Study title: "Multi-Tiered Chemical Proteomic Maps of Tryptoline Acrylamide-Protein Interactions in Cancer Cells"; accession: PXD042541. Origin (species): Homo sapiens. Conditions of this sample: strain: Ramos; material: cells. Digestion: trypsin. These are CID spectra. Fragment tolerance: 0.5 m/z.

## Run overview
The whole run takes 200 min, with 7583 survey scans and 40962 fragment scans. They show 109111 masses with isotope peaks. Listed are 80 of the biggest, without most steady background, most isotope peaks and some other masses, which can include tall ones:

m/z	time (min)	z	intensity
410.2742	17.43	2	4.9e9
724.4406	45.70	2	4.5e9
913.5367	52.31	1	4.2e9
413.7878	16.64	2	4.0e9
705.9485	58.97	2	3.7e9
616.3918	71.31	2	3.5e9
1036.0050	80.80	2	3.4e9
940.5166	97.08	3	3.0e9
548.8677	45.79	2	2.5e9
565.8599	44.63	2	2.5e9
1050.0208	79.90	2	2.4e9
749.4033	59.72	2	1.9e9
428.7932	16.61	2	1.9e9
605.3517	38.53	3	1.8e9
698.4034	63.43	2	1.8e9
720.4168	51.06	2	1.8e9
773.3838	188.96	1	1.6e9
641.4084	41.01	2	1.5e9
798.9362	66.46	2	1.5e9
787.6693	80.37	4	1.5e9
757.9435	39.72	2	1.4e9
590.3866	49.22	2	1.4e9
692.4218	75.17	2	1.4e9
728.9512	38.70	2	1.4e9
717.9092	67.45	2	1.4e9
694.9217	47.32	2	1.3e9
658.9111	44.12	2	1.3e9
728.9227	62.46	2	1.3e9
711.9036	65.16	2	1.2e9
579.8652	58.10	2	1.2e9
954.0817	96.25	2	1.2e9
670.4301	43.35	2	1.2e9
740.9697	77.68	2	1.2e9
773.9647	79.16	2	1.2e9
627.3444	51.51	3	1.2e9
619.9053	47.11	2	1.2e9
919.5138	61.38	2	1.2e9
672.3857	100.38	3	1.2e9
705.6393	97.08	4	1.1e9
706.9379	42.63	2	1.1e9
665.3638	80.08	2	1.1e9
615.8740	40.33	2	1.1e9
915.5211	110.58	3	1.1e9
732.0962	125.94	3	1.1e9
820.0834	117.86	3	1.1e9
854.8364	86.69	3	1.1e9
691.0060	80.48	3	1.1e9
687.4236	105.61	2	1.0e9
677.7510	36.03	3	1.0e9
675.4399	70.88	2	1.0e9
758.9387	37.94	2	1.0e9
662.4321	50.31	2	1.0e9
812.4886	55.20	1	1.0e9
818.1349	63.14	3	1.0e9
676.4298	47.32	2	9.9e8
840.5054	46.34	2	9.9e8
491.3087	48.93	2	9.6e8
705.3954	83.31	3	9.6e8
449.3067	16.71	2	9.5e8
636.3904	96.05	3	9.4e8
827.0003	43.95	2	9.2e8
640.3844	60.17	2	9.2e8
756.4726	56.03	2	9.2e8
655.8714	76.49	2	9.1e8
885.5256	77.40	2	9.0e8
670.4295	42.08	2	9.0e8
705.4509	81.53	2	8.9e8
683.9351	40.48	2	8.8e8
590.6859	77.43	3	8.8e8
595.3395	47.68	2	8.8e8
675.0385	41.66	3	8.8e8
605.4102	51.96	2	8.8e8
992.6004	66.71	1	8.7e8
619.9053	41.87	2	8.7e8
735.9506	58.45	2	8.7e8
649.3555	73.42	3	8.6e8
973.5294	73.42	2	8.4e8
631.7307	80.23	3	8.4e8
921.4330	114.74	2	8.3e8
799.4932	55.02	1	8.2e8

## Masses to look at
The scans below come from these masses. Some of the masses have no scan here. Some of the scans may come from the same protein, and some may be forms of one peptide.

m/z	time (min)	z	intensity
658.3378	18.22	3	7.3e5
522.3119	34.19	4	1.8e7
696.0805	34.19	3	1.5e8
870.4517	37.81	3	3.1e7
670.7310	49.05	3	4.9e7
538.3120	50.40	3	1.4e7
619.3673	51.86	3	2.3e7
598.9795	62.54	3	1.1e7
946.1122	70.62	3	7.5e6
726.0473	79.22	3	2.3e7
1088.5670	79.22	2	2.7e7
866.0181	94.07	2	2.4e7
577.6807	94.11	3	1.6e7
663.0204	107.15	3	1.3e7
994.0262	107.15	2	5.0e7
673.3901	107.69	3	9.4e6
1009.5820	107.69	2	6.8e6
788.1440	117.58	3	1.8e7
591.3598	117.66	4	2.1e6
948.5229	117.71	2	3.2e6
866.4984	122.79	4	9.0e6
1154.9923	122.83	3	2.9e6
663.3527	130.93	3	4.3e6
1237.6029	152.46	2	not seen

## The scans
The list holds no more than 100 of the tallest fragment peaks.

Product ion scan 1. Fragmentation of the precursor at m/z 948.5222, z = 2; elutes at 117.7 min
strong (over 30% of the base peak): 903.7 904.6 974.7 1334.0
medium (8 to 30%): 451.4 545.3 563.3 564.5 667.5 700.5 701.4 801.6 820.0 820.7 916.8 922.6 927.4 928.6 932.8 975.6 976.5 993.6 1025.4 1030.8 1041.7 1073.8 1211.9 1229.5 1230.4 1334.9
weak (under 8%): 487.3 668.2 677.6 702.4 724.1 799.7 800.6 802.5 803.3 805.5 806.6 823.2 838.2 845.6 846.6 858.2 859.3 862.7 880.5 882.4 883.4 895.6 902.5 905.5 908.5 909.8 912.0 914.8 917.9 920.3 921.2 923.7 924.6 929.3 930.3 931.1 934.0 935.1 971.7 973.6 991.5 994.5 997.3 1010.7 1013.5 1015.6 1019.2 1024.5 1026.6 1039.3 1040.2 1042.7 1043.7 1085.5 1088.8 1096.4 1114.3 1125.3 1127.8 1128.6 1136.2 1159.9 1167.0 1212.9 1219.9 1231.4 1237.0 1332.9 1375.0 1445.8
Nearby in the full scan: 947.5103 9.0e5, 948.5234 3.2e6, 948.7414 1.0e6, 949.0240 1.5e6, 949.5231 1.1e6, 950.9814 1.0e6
Putative peptide: MC[+57.0215]GTLPYVAPELLK[+304.2071] (prob. 99%)
Protein: Serine/threonine-protein kinase Chk1 (CHEK1, O14757)
Annotated peaks:
451.4  y1
564.5  y2
677.6  y3
806.6  y4
903.7  y5
974.7  y6
1073.8  y7
1334.0  y9
667.5  y9^2
563.3  b5
922.6  b8
993.6  b9
1445.8  b13
545.3  b5-H2O
805.5  b7-H2O
904.6  y5 M+1
923.7  b8 M+1
994.5  b9 M+1
1334.9  y9 M+1

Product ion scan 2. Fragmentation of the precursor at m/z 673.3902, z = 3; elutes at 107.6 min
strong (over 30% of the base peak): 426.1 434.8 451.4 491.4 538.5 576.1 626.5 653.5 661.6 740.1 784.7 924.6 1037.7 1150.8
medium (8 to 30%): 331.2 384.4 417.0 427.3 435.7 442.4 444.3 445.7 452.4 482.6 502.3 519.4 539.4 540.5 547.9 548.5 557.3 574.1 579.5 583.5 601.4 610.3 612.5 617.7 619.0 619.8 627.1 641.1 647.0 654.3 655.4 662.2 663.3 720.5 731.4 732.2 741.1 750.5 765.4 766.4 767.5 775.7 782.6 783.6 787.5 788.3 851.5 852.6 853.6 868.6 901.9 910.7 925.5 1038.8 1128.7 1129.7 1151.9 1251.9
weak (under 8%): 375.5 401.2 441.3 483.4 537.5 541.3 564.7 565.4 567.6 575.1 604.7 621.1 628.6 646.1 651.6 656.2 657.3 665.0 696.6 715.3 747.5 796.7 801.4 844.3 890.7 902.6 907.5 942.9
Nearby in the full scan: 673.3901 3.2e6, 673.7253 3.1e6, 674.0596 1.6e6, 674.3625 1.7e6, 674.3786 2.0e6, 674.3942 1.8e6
Putative peptide: VVDLLNQAALITNDSK[+304.2071] (prob. 99%)
Protein: Symplekin (SYMPK, Q92797)
Annotated peaks:
451.4  y1
538.5  y2
653.5  y3
767.5  y4
384.4  y4^2
868.6  y5
434.8  y5^2
491.4  y6^2
583.5  y8^2
619.0  y9^2
740.1  y11^2
796.7  y12^2
910.7  y14^2
540.5  b5
782.6  b7
853.6  b8
924.6  b9
1037.7  b10
519.4  b10^2
1150.8  b11
576.1  b11^2
1251.9  b12
626.5  b12^2
784.7  b15^2
750.5  y4-NH3
844.3  y13-H2O^2
775.7  b15-H2O^2
452.4  y1 M+1
539.4  y2 M+1
541.3  b5 M+1
654.3  y3 M+1
783.6  b7 M+1
925.5  b9 M+1
1038.8  b10 M+1
1151.9  b11 M+1

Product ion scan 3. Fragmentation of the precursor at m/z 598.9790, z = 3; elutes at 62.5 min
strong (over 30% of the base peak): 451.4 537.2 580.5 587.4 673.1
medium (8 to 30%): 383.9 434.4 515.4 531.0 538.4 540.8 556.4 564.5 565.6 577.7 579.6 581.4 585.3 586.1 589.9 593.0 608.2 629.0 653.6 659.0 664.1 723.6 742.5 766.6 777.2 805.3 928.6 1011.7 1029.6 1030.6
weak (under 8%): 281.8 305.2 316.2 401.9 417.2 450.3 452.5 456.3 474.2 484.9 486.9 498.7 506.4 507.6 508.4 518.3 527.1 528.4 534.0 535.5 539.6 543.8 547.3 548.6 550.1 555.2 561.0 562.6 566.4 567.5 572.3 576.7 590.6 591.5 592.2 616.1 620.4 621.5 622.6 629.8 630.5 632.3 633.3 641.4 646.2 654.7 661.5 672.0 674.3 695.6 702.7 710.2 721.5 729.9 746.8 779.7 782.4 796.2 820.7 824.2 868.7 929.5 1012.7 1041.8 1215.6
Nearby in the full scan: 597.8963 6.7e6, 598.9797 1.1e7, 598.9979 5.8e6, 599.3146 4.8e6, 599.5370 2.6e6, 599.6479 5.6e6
Putative peptide: HGVYVWGETWEK[+304.2071] (prob. 99%)
Protein: Methylthioribulose-1-phosphate dehydratase (APIP, Q96GX9)
Annotated peaks:
451.4  y1
580.5  y2
766.6  y3
383.9  y3^2
620.4  y7^2
556.4  b5
742.5  b6
928.6  b8
1029.6  b9
515.4  b9^2
1215.6  b10
673.1  b11^2
664.1  b11-H2O^2
434.4  y1-NH3 or y4^2
593.0  p-H2O^3
452.5  y1 M+1
581.4  y2 M+1
929.5  b8 M+1
1030.6  b9 M+1

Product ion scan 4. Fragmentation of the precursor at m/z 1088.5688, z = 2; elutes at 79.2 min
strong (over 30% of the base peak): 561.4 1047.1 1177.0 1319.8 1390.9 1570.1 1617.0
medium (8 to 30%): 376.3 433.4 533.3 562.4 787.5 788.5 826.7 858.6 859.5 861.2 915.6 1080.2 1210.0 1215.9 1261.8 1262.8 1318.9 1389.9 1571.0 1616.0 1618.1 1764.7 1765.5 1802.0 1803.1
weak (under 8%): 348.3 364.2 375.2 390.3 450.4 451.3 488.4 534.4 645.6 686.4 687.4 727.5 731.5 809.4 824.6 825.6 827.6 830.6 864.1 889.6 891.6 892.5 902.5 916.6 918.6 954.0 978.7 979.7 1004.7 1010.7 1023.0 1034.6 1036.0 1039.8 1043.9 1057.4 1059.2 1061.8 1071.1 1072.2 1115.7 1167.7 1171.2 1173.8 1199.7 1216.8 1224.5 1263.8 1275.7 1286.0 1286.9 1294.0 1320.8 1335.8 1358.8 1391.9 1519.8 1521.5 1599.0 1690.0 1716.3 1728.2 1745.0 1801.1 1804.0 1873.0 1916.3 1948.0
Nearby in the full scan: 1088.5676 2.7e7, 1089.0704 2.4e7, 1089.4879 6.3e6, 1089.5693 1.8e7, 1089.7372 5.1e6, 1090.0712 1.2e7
Putative peptide: [+304.2071]-AGQPEAGPWSC[+57.0215]SGVILSR (prob. 99%)
Protein: Peroxisomal leader peptide-processing protease (TYSND1, Q2T9J0)
Annotated peaks:
375.2  y3
488.4  y4
731.5  y7
891.6  y8
978.7  y9
1261.8  y11
1318.9  y12
1389.9  y13
1616.0  y15
1801.1  y17
376.3  b1
433.4  b2
561.4  b3
787.5  b5
858.6  b6
915.6  b7
1802.0  b15
348.3  a1
533.3  a3
830.6  a6
562.4  b3 M+1
788.5  b5 M+1
859.5  b6 M+1
916.6  b7 M+1
979.7  y9 M+1
1803.1  b15 M+1

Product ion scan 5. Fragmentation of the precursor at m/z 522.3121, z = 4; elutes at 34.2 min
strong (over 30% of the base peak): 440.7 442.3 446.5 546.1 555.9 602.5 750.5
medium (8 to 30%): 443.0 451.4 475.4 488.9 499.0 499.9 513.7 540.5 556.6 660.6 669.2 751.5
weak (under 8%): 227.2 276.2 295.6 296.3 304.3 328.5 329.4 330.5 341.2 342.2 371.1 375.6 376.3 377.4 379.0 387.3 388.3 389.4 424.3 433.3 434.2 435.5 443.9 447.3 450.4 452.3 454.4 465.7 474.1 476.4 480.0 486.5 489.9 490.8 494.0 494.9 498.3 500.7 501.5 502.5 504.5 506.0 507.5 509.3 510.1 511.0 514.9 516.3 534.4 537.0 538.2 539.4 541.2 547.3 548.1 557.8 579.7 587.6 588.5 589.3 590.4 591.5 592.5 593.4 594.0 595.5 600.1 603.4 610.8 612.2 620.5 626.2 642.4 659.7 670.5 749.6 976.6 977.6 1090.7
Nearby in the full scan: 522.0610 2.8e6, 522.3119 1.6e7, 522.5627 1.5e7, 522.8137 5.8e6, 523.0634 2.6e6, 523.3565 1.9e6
Putative peptide: [+304.2071]-AVDC[+57.0215]PENIK[+304.2071]K[+304.2071] (prob. 99%)
Protein: Serine/threonine-protein kinase Chk1 (CHEK1, O14757)
Annotated peaks:
451.4  y1
442.3  y2^2
499.0  y3^2
555.9  y4^2
620.5  y5^2
669.2  y6^2
446.5  y6^3
475.4  b2
590.4  b3
750.5  b4
424.3  b5^2
488.9  b6^2
546.1  b7^2
602.5  b8^2
452.3  y1 M+1
476.4  b2 M+1
591.5  b3 M+1
751.5  b4 M+1

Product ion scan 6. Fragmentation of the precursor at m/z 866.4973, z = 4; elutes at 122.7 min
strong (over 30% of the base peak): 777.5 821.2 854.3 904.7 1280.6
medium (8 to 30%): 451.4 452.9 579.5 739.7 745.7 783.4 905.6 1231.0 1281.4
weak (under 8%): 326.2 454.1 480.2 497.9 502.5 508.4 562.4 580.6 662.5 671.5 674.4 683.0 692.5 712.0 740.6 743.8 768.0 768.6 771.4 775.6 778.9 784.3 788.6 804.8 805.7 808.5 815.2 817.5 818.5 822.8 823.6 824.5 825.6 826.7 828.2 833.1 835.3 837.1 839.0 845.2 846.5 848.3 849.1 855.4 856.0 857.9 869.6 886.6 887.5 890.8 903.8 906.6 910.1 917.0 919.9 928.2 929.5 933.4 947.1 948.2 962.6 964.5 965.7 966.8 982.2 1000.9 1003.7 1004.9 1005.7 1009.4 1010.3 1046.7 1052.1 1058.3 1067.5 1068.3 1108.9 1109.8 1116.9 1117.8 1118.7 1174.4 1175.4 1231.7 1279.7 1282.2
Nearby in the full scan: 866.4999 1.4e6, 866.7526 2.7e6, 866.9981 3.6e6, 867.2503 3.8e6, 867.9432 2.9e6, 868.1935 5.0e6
Putative peptide: [+304.2071]-TGVK[+304.2071]PDASDQEPEGLTLLVPDIQK[+304.2071] (prob. 99%)
Protein: Dual E2 ubiquitin-conjugating enzyme/E3 ubiquitin-protein ligase BIRC6 (BIRC6, Q9NR09)
Annotated peaks:
451.4  y1
579.5  y2
692.5  y3
904.7  y5
452.9  y5^2
1003.7  y6
502.5  y6^2
1116.9  y7
497.9  b4^2
804.8  b10^2
982.2  b13^2
1117.8  b16^2
1174.4  b17^2
1231.0  b18^2
1280.6  b19^2
580.6  y2 M+1
905.6  y5 M+1
1004.9  y6 M+1

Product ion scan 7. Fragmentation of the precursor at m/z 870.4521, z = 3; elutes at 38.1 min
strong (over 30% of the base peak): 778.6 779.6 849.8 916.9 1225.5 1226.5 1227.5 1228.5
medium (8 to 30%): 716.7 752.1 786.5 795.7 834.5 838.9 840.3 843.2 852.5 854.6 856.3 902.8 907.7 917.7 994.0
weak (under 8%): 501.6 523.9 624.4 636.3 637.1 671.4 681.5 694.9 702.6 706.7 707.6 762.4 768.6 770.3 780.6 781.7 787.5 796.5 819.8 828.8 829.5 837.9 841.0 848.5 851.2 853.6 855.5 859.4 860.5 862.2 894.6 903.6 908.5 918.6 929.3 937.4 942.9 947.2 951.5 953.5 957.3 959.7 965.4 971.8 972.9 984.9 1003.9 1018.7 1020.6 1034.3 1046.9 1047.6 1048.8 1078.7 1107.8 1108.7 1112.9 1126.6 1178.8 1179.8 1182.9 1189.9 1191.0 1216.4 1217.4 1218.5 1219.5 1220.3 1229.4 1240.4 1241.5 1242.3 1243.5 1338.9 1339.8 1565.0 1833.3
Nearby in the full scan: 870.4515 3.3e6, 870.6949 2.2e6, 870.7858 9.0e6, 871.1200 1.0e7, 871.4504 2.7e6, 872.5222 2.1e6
Putative peptide: [+304.2071]-GRPGLC[+57.0215]TPQC[+57.0215]ASLEPGPPAPSR (prob. 90%)
Protein: Peroxisomal leader peptide-processing protease (TYSND1, Q2T9J0)
Annotated peaks:
624.4  y6
681.5  y7
778.6  y8
1020.6  y10
716.7  b10^2
752.1  b11^2
795.7  b12^2
916.9  b14^2
994.0  b16^2
786.5  b12-H2O^2
907.7  y9 or b14-H2O^2
779.6  y8 M+1

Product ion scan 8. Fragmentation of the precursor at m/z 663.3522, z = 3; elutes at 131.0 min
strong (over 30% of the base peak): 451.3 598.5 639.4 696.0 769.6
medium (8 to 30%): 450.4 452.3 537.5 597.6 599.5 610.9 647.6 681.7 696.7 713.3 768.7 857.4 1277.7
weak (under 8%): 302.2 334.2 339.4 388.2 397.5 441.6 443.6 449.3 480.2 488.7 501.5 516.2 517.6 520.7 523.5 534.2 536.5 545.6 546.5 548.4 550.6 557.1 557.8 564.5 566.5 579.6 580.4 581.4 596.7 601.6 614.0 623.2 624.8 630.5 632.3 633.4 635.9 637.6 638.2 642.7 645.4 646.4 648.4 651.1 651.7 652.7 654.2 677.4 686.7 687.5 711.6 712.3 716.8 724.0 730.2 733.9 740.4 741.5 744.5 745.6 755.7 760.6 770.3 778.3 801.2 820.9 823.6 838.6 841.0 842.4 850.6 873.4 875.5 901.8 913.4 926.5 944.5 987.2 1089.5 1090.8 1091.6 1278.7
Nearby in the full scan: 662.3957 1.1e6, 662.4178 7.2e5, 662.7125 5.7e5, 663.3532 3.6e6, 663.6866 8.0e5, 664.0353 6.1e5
Putative peptide: [+304.2071]-EYMESFEGIFK[+304.2071] (prob. 99%)
Protein: Pre-mRNA-splicing factor CWC22 homolog (CWC22, Q9HCG8)
Annotated peaks:
451.3  y1
598.5  y2
711.6  y3
768.7  y4
597.6  b2
857.4  b4
944.5  b5
1091.6  b6
610.9  b7^2
1277.7  b8
639.4  b8^2
696.0  b9^2
769.6  b10^2
537.5  b6-H2O^2
452.3  y1 M+1
599.5  y2 M+1
1278.7  b8 M+1

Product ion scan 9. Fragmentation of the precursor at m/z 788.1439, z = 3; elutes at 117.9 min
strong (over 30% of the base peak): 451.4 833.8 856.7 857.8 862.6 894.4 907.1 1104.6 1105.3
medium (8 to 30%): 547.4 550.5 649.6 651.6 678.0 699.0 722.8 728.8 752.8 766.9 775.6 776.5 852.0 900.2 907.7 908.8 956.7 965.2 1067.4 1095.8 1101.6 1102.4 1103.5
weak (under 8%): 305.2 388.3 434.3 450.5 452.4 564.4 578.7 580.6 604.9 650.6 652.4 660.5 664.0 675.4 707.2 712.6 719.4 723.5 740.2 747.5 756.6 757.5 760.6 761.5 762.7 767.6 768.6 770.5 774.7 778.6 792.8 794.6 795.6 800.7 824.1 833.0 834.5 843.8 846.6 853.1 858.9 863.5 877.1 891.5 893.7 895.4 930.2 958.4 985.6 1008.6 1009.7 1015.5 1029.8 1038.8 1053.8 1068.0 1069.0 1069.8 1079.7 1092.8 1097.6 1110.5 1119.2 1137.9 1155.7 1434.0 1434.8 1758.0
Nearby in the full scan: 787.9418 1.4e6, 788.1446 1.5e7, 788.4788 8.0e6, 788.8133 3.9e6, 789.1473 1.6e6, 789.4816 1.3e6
Putative peptide: [+304.2071]-EILDK[+304.2071]FTEEVVK[+304.2071] (prob. 99%)
Protein: 4-trimethylaminobutyraldehyde dehydrogenase (ALDH9A1, P49189)
Annotated peaks:
451.4  y1
550.5  y2
649.6  y3
778.6  y4
907.7  y5
1008.6  y6
1155.7  y7
578.7  y7^2
794.6  y8^2
852.0  y9^2
965.2  y11^2
547.4  b2
660.5  b3
775.6  b4
678.0  b6^2
728.8  b7^2
857.8  b9^2
907.1  b10^2
956.7  b11^2
760.6  y4-H2O
452.4  y1 M+1
650.6  y3 M+1
776.5  b4 M+1
1009.7  y6 M+1

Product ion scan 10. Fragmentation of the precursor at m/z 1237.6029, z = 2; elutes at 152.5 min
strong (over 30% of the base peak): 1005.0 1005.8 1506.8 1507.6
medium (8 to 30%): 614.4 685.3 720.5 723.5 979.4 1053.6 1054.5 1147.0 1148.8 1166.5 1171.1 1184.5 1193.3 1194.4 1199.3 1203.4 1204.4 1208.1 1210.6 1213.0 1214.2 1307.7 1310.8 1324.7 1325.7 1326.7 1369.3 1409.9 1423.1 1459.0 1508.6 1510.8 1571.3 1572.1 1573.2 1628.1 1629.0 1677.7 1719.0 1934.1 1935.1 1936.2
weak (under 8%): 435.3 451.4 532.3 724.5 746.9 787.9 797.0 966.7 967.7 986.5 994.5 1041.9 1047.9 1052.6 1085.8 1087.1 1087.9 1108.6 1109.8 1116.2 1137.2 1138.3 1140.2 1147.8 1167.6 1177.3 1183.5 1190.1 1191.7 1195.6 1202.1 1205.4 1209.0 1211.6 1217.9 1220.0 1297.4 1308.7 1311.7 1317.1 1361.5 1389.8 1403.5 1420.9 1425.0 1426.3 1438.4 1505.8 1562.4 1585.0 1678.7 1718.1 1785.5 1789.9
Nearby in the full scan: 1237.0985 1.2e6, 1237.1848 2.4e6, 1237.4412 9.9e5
Putative peptide: no peptide assigned

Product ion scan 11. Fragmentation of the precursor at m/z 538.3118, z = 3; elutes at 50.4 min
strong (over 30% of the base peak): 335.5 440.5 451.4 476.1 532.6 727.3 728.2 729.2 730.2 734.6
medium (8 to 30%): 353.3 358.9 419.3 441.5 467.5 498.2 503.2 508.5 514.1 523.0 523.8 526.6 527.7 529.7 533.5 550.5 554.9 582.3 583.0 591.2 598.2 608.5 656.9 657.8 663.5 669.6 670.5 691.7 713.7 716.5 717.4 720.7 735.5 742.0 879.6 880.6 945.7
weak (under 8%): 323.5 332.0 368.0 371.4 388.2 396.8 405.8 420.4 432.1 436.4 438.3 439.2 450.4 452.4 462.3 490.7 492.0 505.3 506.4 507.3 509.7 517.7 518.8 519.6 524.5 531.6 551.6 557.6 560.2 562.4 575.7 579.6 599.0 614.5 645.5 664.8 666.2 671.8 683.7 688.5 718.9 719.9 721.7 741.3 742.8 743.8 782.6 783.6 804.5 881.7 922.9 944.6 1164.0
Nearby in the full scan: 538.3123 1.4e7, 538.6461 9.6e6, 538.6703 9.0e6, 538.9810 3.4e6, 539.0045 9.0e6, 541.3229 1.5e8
Putative peptide: [+304.2071]-AEGTAPLHIFPR (prob. 99%)
Protein: ATP-dependent DNA helicase Q4 (RECQL4, O94761)
Annotated peaks:
419.3  y3
669.6  y5
335.5  y5^2
782.6  y6
879.6  y7
440.5  y7^2
476.1  y8^2
526.6  y9^2
554.9  y10^2
562.4  b3
663.5  b4
734.6  b5
944.6  b7
598.2  b9^2
645.5  b4-H2O
716.5  b5-H2O
420.4  y3 M+1
735.5  b5 M+1

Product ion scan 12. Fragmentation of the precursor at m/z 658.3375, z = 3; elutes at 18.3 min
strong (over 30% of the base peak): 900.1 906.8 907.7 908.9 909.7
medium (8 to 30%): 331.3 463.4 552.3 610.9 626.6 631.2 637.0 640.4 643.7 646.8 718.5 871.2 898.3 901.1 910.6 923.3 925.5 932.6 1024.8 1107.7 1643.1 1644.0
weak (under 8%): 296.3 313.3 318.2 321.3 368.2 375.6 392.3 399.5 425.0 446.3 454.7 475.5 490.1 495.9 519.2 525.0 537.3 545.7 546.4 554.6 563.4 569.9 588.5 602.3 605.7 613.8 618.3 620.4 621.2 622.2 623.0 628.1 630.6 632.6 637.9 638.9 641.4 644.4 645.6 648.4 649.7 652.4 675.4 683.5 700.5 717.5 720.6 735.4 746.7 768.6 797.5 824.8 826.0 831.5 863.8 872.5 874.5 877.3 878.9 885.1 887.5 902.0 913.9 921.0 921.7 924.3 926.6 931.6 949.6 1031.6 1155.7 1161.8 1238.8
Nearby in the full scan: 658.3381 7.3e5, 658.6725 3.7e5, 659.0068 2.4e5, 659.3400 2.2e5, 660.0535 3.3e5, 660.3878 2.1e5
Putative peptide: [+304.2071]-SC[+57.0215]MNQVTISTTDRR (prob. 99%)
Protein: Serine/threonine-protein kinase Chk1 (CHEK1, O14757)
Annotated peaks:
331.3  y2
446.3  y3
648.4  y5
949.6  y8
475.5  y8^2
525.0  y9^2
392.3  b1
552.3  b2
683.5  b3
797.5  b4
925.5  b5
463.4  b5^2
1024.8  b6
563.4  b7^2
1238.8  b8
1643.1  b12
900.1  b13^2
313.3  y2-H2O
717.5  y6-H2O
718.5  y6-NH3
931.6  y8-H2O
932.6  y8-NH3
637.0  y11-H2O^2
1107.7  b7-H2O
610.9  b8-H2O^2
926.6  b5 M+1
1644.0  b12 M+1

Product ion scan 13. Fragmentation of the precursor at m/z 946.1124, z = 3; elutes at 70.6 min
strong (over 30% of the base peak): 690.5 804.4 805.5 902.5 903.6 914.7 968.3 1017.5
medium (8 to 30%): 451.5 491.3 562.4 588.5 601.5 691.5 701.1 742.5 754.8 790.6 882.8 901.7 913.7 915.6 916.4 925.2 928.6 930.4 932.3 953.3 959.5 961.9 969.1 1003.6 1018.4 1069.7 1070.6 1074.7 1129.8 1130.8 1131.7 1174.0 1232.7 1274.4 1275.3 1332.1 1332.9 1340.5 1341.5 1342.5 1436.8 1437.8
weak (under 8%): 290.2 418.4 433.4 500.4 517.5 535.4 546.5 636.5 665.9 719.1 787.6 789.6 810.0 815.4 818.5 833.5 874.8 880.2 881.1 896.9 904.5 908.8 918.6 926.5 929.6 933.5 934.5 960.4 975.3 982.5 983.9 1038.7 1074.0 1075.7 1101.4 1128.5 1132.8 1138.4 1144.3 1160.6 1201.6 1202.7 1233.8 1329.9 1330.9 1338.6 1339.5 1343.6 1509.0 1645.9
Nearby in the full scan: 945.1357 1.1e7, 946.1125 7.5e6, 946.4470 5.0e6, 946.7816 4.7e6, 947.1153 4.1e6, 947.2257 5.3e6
Putative peptide: [+304.2071]-WAQPDPMAQAGFYHQPASSGDDR (prob. 99%)
Protein: Dual E2 ubiquitin-conjugating enzyme/E3 ubiquitin-protein ligase BIRC6 (BIRC6, Q9NR09)
Annotated peaks:
290.2  y2
636.5  y6
804.4  y8
932.3  y9
1069.7  y10
535.4  y10^2
1232.7  y11
1436.8  y13
719.1  y13^2
754.8  y14^2
818.5  y15^2
968.3  y18^2
1074.0  y20^2
1174.0  y22^2
491.3  b1
562.4  b2
787.6  b4
902.5  b5
1130.8  b7
1201.6  b8
601.5  b8^2
1329.9  b9
701.1  b10^2
953.3  b14^2
1101.4  b17^2
1274.4  b21^2
1332.1  b22^2
982.5  b6-NH3
690.5  b3 or y12^2
805.5  y8 M+1
903.6  b5 M+1
933.5  y9 M+1
1070.6  y10 M+1
1233.8  y11 M+1
1330.9  b9 M+1
1437.8  y13 M+1

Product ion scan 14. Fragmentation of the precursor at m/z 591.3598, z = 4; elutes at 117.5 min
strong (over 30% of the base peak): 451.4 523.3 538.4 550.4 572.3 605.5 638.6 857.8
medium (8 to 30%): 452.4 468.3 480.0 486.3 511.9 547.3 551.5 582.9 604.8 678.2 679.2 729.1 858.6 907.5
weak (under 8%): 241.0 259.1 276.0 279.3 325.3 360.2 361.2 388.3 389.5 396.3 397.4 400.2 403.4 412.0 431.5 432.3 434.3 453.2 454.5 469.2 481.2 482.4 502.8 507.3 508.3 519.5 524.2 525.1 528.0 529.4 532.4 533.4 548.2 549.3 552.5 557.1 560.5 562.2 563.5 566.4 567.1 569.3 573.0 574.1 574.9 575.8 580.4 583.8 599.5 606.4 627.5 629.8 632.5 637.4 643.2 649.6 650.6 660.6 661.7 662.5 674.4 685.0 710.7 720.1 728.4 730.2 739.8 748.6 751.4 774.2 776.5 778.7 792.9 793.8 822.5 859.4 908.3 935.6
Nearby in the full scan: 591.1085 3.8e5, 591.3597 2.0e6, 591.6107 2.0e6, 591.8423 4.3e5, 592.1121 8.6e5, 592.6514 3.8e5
Same neutral mass as scan 9, at another charge and at about the same time. The peaks in common include scan 9's b2, b6^2, b7^2, b9^2, y1, y2, y3 and y5.
Putative peptide: [+304.2071]-EILDK[+304.2071]FTEEVVK[+304.2071] (prob. 99%)
Protein: 4-trimethylaminobutyraldehyde dehydrogenase (ALDH9A1, P49189)
Annotated peaks:
451.4  y1
550.4  y2
649.6  y3
907.5  y5
547.3  b2
604.8  b5^2
678.2  b6^2
728.4  b7^2
792.9  b8^2
857.8  b9^2
529.4  b2-H2O
548.2  b2 M+1
551.5  y2 M+1

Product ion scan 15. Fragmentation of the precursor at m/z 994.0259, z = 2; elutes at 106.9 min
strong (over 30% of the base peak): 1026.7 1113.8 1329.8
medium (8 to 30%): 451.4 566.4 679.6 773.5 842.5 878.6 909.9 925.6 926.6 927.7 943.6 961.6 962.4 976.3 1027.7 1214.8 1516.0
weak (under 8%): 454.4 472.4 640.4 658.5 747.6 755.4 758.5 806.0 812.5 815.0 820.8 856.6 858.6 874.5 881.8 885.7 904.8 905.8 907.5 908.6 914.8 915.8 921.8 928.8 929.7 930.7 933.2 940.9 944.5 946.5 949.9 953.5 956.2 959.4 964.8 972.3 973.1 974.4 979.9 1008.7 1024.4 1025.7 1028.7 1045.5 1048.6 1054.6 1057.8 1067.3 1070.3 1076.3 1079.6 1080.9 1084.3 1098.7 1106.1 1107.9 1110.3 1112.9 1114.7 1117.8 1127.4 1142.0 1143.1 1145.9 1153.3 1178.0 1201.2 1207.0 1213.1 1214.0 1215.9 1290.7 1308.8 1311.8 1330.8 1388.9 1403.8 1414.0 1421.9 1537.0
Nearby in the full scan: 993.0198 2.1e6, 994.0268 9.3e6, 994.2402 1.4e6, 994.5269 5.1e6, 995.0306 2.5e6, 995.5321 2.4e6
Putative peptide: TGLSLWDTSPSYIDK[+304.2071] (prob. 99%)
Protein: Serine/threonine-protein kinase Chk1 (CHEK1, O14757)
Annotated peaks:
451.4  y1
566.4  y2
679.6  y3
842.5  y4
929.7  y5
1026.7  y6
1113.8  y7
1214.8  y8
1329.8  y9
1516.0  y10
472.4  b5
658.5  b6
773.5  b7
874.5  b8
961.6  b9
1308.8  b12
1421.9  b13
1537.0  b14
1008.7  y6-H2O
1311.8  y9-H2O
454.4  b5-H2O
640.4  b6-H2O
755.4  b7-H2O
856.6  b8-H2O
943.6  b9-H2O
1290.7  b12-H2O
1403.8  b13-H2O
944.5  b9-H2O M+1
1027.7  y6 M+1
1114.7  y7 M+1
1215.9  y8 M+1
1330.8  y9 M+1

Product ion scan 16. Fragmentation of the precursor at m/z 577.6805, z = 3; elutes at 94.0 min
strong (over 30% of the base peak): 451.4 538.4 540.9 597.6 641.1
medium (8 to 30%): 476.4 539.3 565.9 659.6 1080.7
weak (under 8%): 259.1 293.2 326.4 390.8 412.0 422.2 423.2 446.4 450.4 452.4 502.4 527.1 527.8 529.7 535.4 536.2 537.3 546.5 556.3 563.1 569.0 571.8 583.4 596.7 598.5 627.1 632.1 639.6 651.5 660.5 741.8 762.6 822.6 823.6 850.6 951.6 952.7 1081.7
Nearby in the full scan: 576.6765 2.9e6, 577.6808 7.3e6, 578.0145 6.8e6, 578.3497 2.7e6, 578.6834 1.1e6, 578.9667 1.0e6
Putative peptide: [+304.2071]-LQIYEEISK[+304.2071] (prob. 99%)
Protein: N-alpha-acetyltransferase 16, NatA auxiliary subunit (NAA16, Q6N069)
Annotated peaks:
451.4  y1
538.4  y2
651.5  y3
326.4  y3^2
659.6  b3
822.6  b4
412.0  b4^2
951.6  b5
476.4  b5^2
1080.7  b6
540.9  b6^2
597.6  b7^2
641.1  b8^2
632.1  b8-H2O^2
452.4  y1 M+1
539.3  y2 M+1
660.5  b3 M+1
823.6  b4 M+1
952.7  b5 M+1
1081.7  b6 M+1

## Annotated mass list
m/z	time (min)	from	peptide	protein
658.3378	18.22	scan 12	[+304.2071]-SC[+57.0215]MNQVTISTTDRR	CHEK1
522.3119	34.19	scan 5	[+304.2071]-AVDC[+57.0215]PENIK[+304.2071]K[+304.2071]	CHEK1
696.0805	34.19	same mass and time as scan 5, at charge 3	[+304.2071]-AVDC[+57.0215]PENIK[+304.2071]K[+304.2071]	CHEK1
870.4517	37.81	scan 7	[+304.2071]-GRPGLC[+57.0215]TPQC[+57.0215]ASLEPGPPAPSR	TYSND1
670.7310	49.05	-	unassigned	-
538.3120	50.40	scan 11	[+304.2071]-AEGTAPLHIFPR	RECQL4
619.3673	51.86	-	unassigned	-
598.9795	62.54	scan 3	HGVYVWGETWEK[+304.2071]	APIP
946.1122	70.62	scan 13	[+304.2071]-WAQPDPMAQAGFYHQPASSGDDR	BIRC6
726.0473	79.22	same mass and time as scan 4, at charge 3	[+304.2071]-AGQPEAGPWSC[+57.0215]SGVILSR	TYSND1
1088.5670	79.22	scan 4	[+304.2071]-AGQPEAGPWSC[+57.0215]SGVILSR	TYSND1
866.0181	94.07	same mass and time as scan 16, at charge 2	[+304.2071]-LQIYEEISK[+304.2071]	NAA16
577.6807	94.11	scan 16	[+304.2071]-LQIYEEISK[+304.2071]	NAA16
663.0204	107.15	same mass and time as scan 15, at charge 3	TGLSLWDTSPSYIDK[+304.2071]	CHEK1
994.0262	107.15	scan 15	TGLSLWDTSPSYIDK[+304.2071]	CHEK1
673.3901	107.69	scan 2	VVDLLNQAALITNDSK[+304.2071]	SYMPK
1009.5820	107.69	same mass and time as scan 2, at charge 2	VVDLLNQAALITNDSK[+304.2071]	SYMPK
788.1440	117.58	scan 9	[+304.2071]-EILDK[+304.2071]FTEEVVK[+304.2071]	ALDH9A1
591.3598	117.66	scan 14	[+304.2071]-EILDK[+304.2071]FTEEVVK[+304.2071]	ALDH9A1
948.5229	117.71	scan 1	MC[+57.0215]GTLPYVAPELLK[+304.2071]	CHEK1
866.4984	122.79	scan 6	[+304.2071]-TGVK[+304.2071]PDASDQEPEGLTLLVPDIQK[+304.2071]	BIRC6
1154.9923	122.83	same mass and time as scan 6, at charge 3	[+304.2071]-TGVK[+304.2071]PDASDQEPEGLTLLVPDIQK[+304.2071]	BIRC6
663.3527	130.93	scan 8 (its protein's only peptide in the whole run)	[+304.2071]-EYMESFEGIFK[+304.2071]	CWC22 (rests on one peptide)
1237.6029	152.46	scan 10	unassigned	-

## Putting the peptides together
- Scans 1, 5, 12 and 15: 4 peptides of Serine/threonine-protein kinase Chk1 (CHEK1, O14757). These scans cover residues 45-54, 167-180, 323-337 and 407-420 of its 476 residues.
- Scans 4 and 7: 2 peptides of Peroxisomal leader peptide-processing protease (TYSND1, Q2T9J0). These scans cover residues 24-41 and 101-122 of its 566 residues.
- Scans 6 and 13: 2 peptides of Dual E2 ubiquitin-conjugating enzyme/E3 ubiquitin-protein ligase BIRC6 (BIRC6, Q9NR09). These scans cover residues 303-325 and 4460-4483 of its 4857 residues.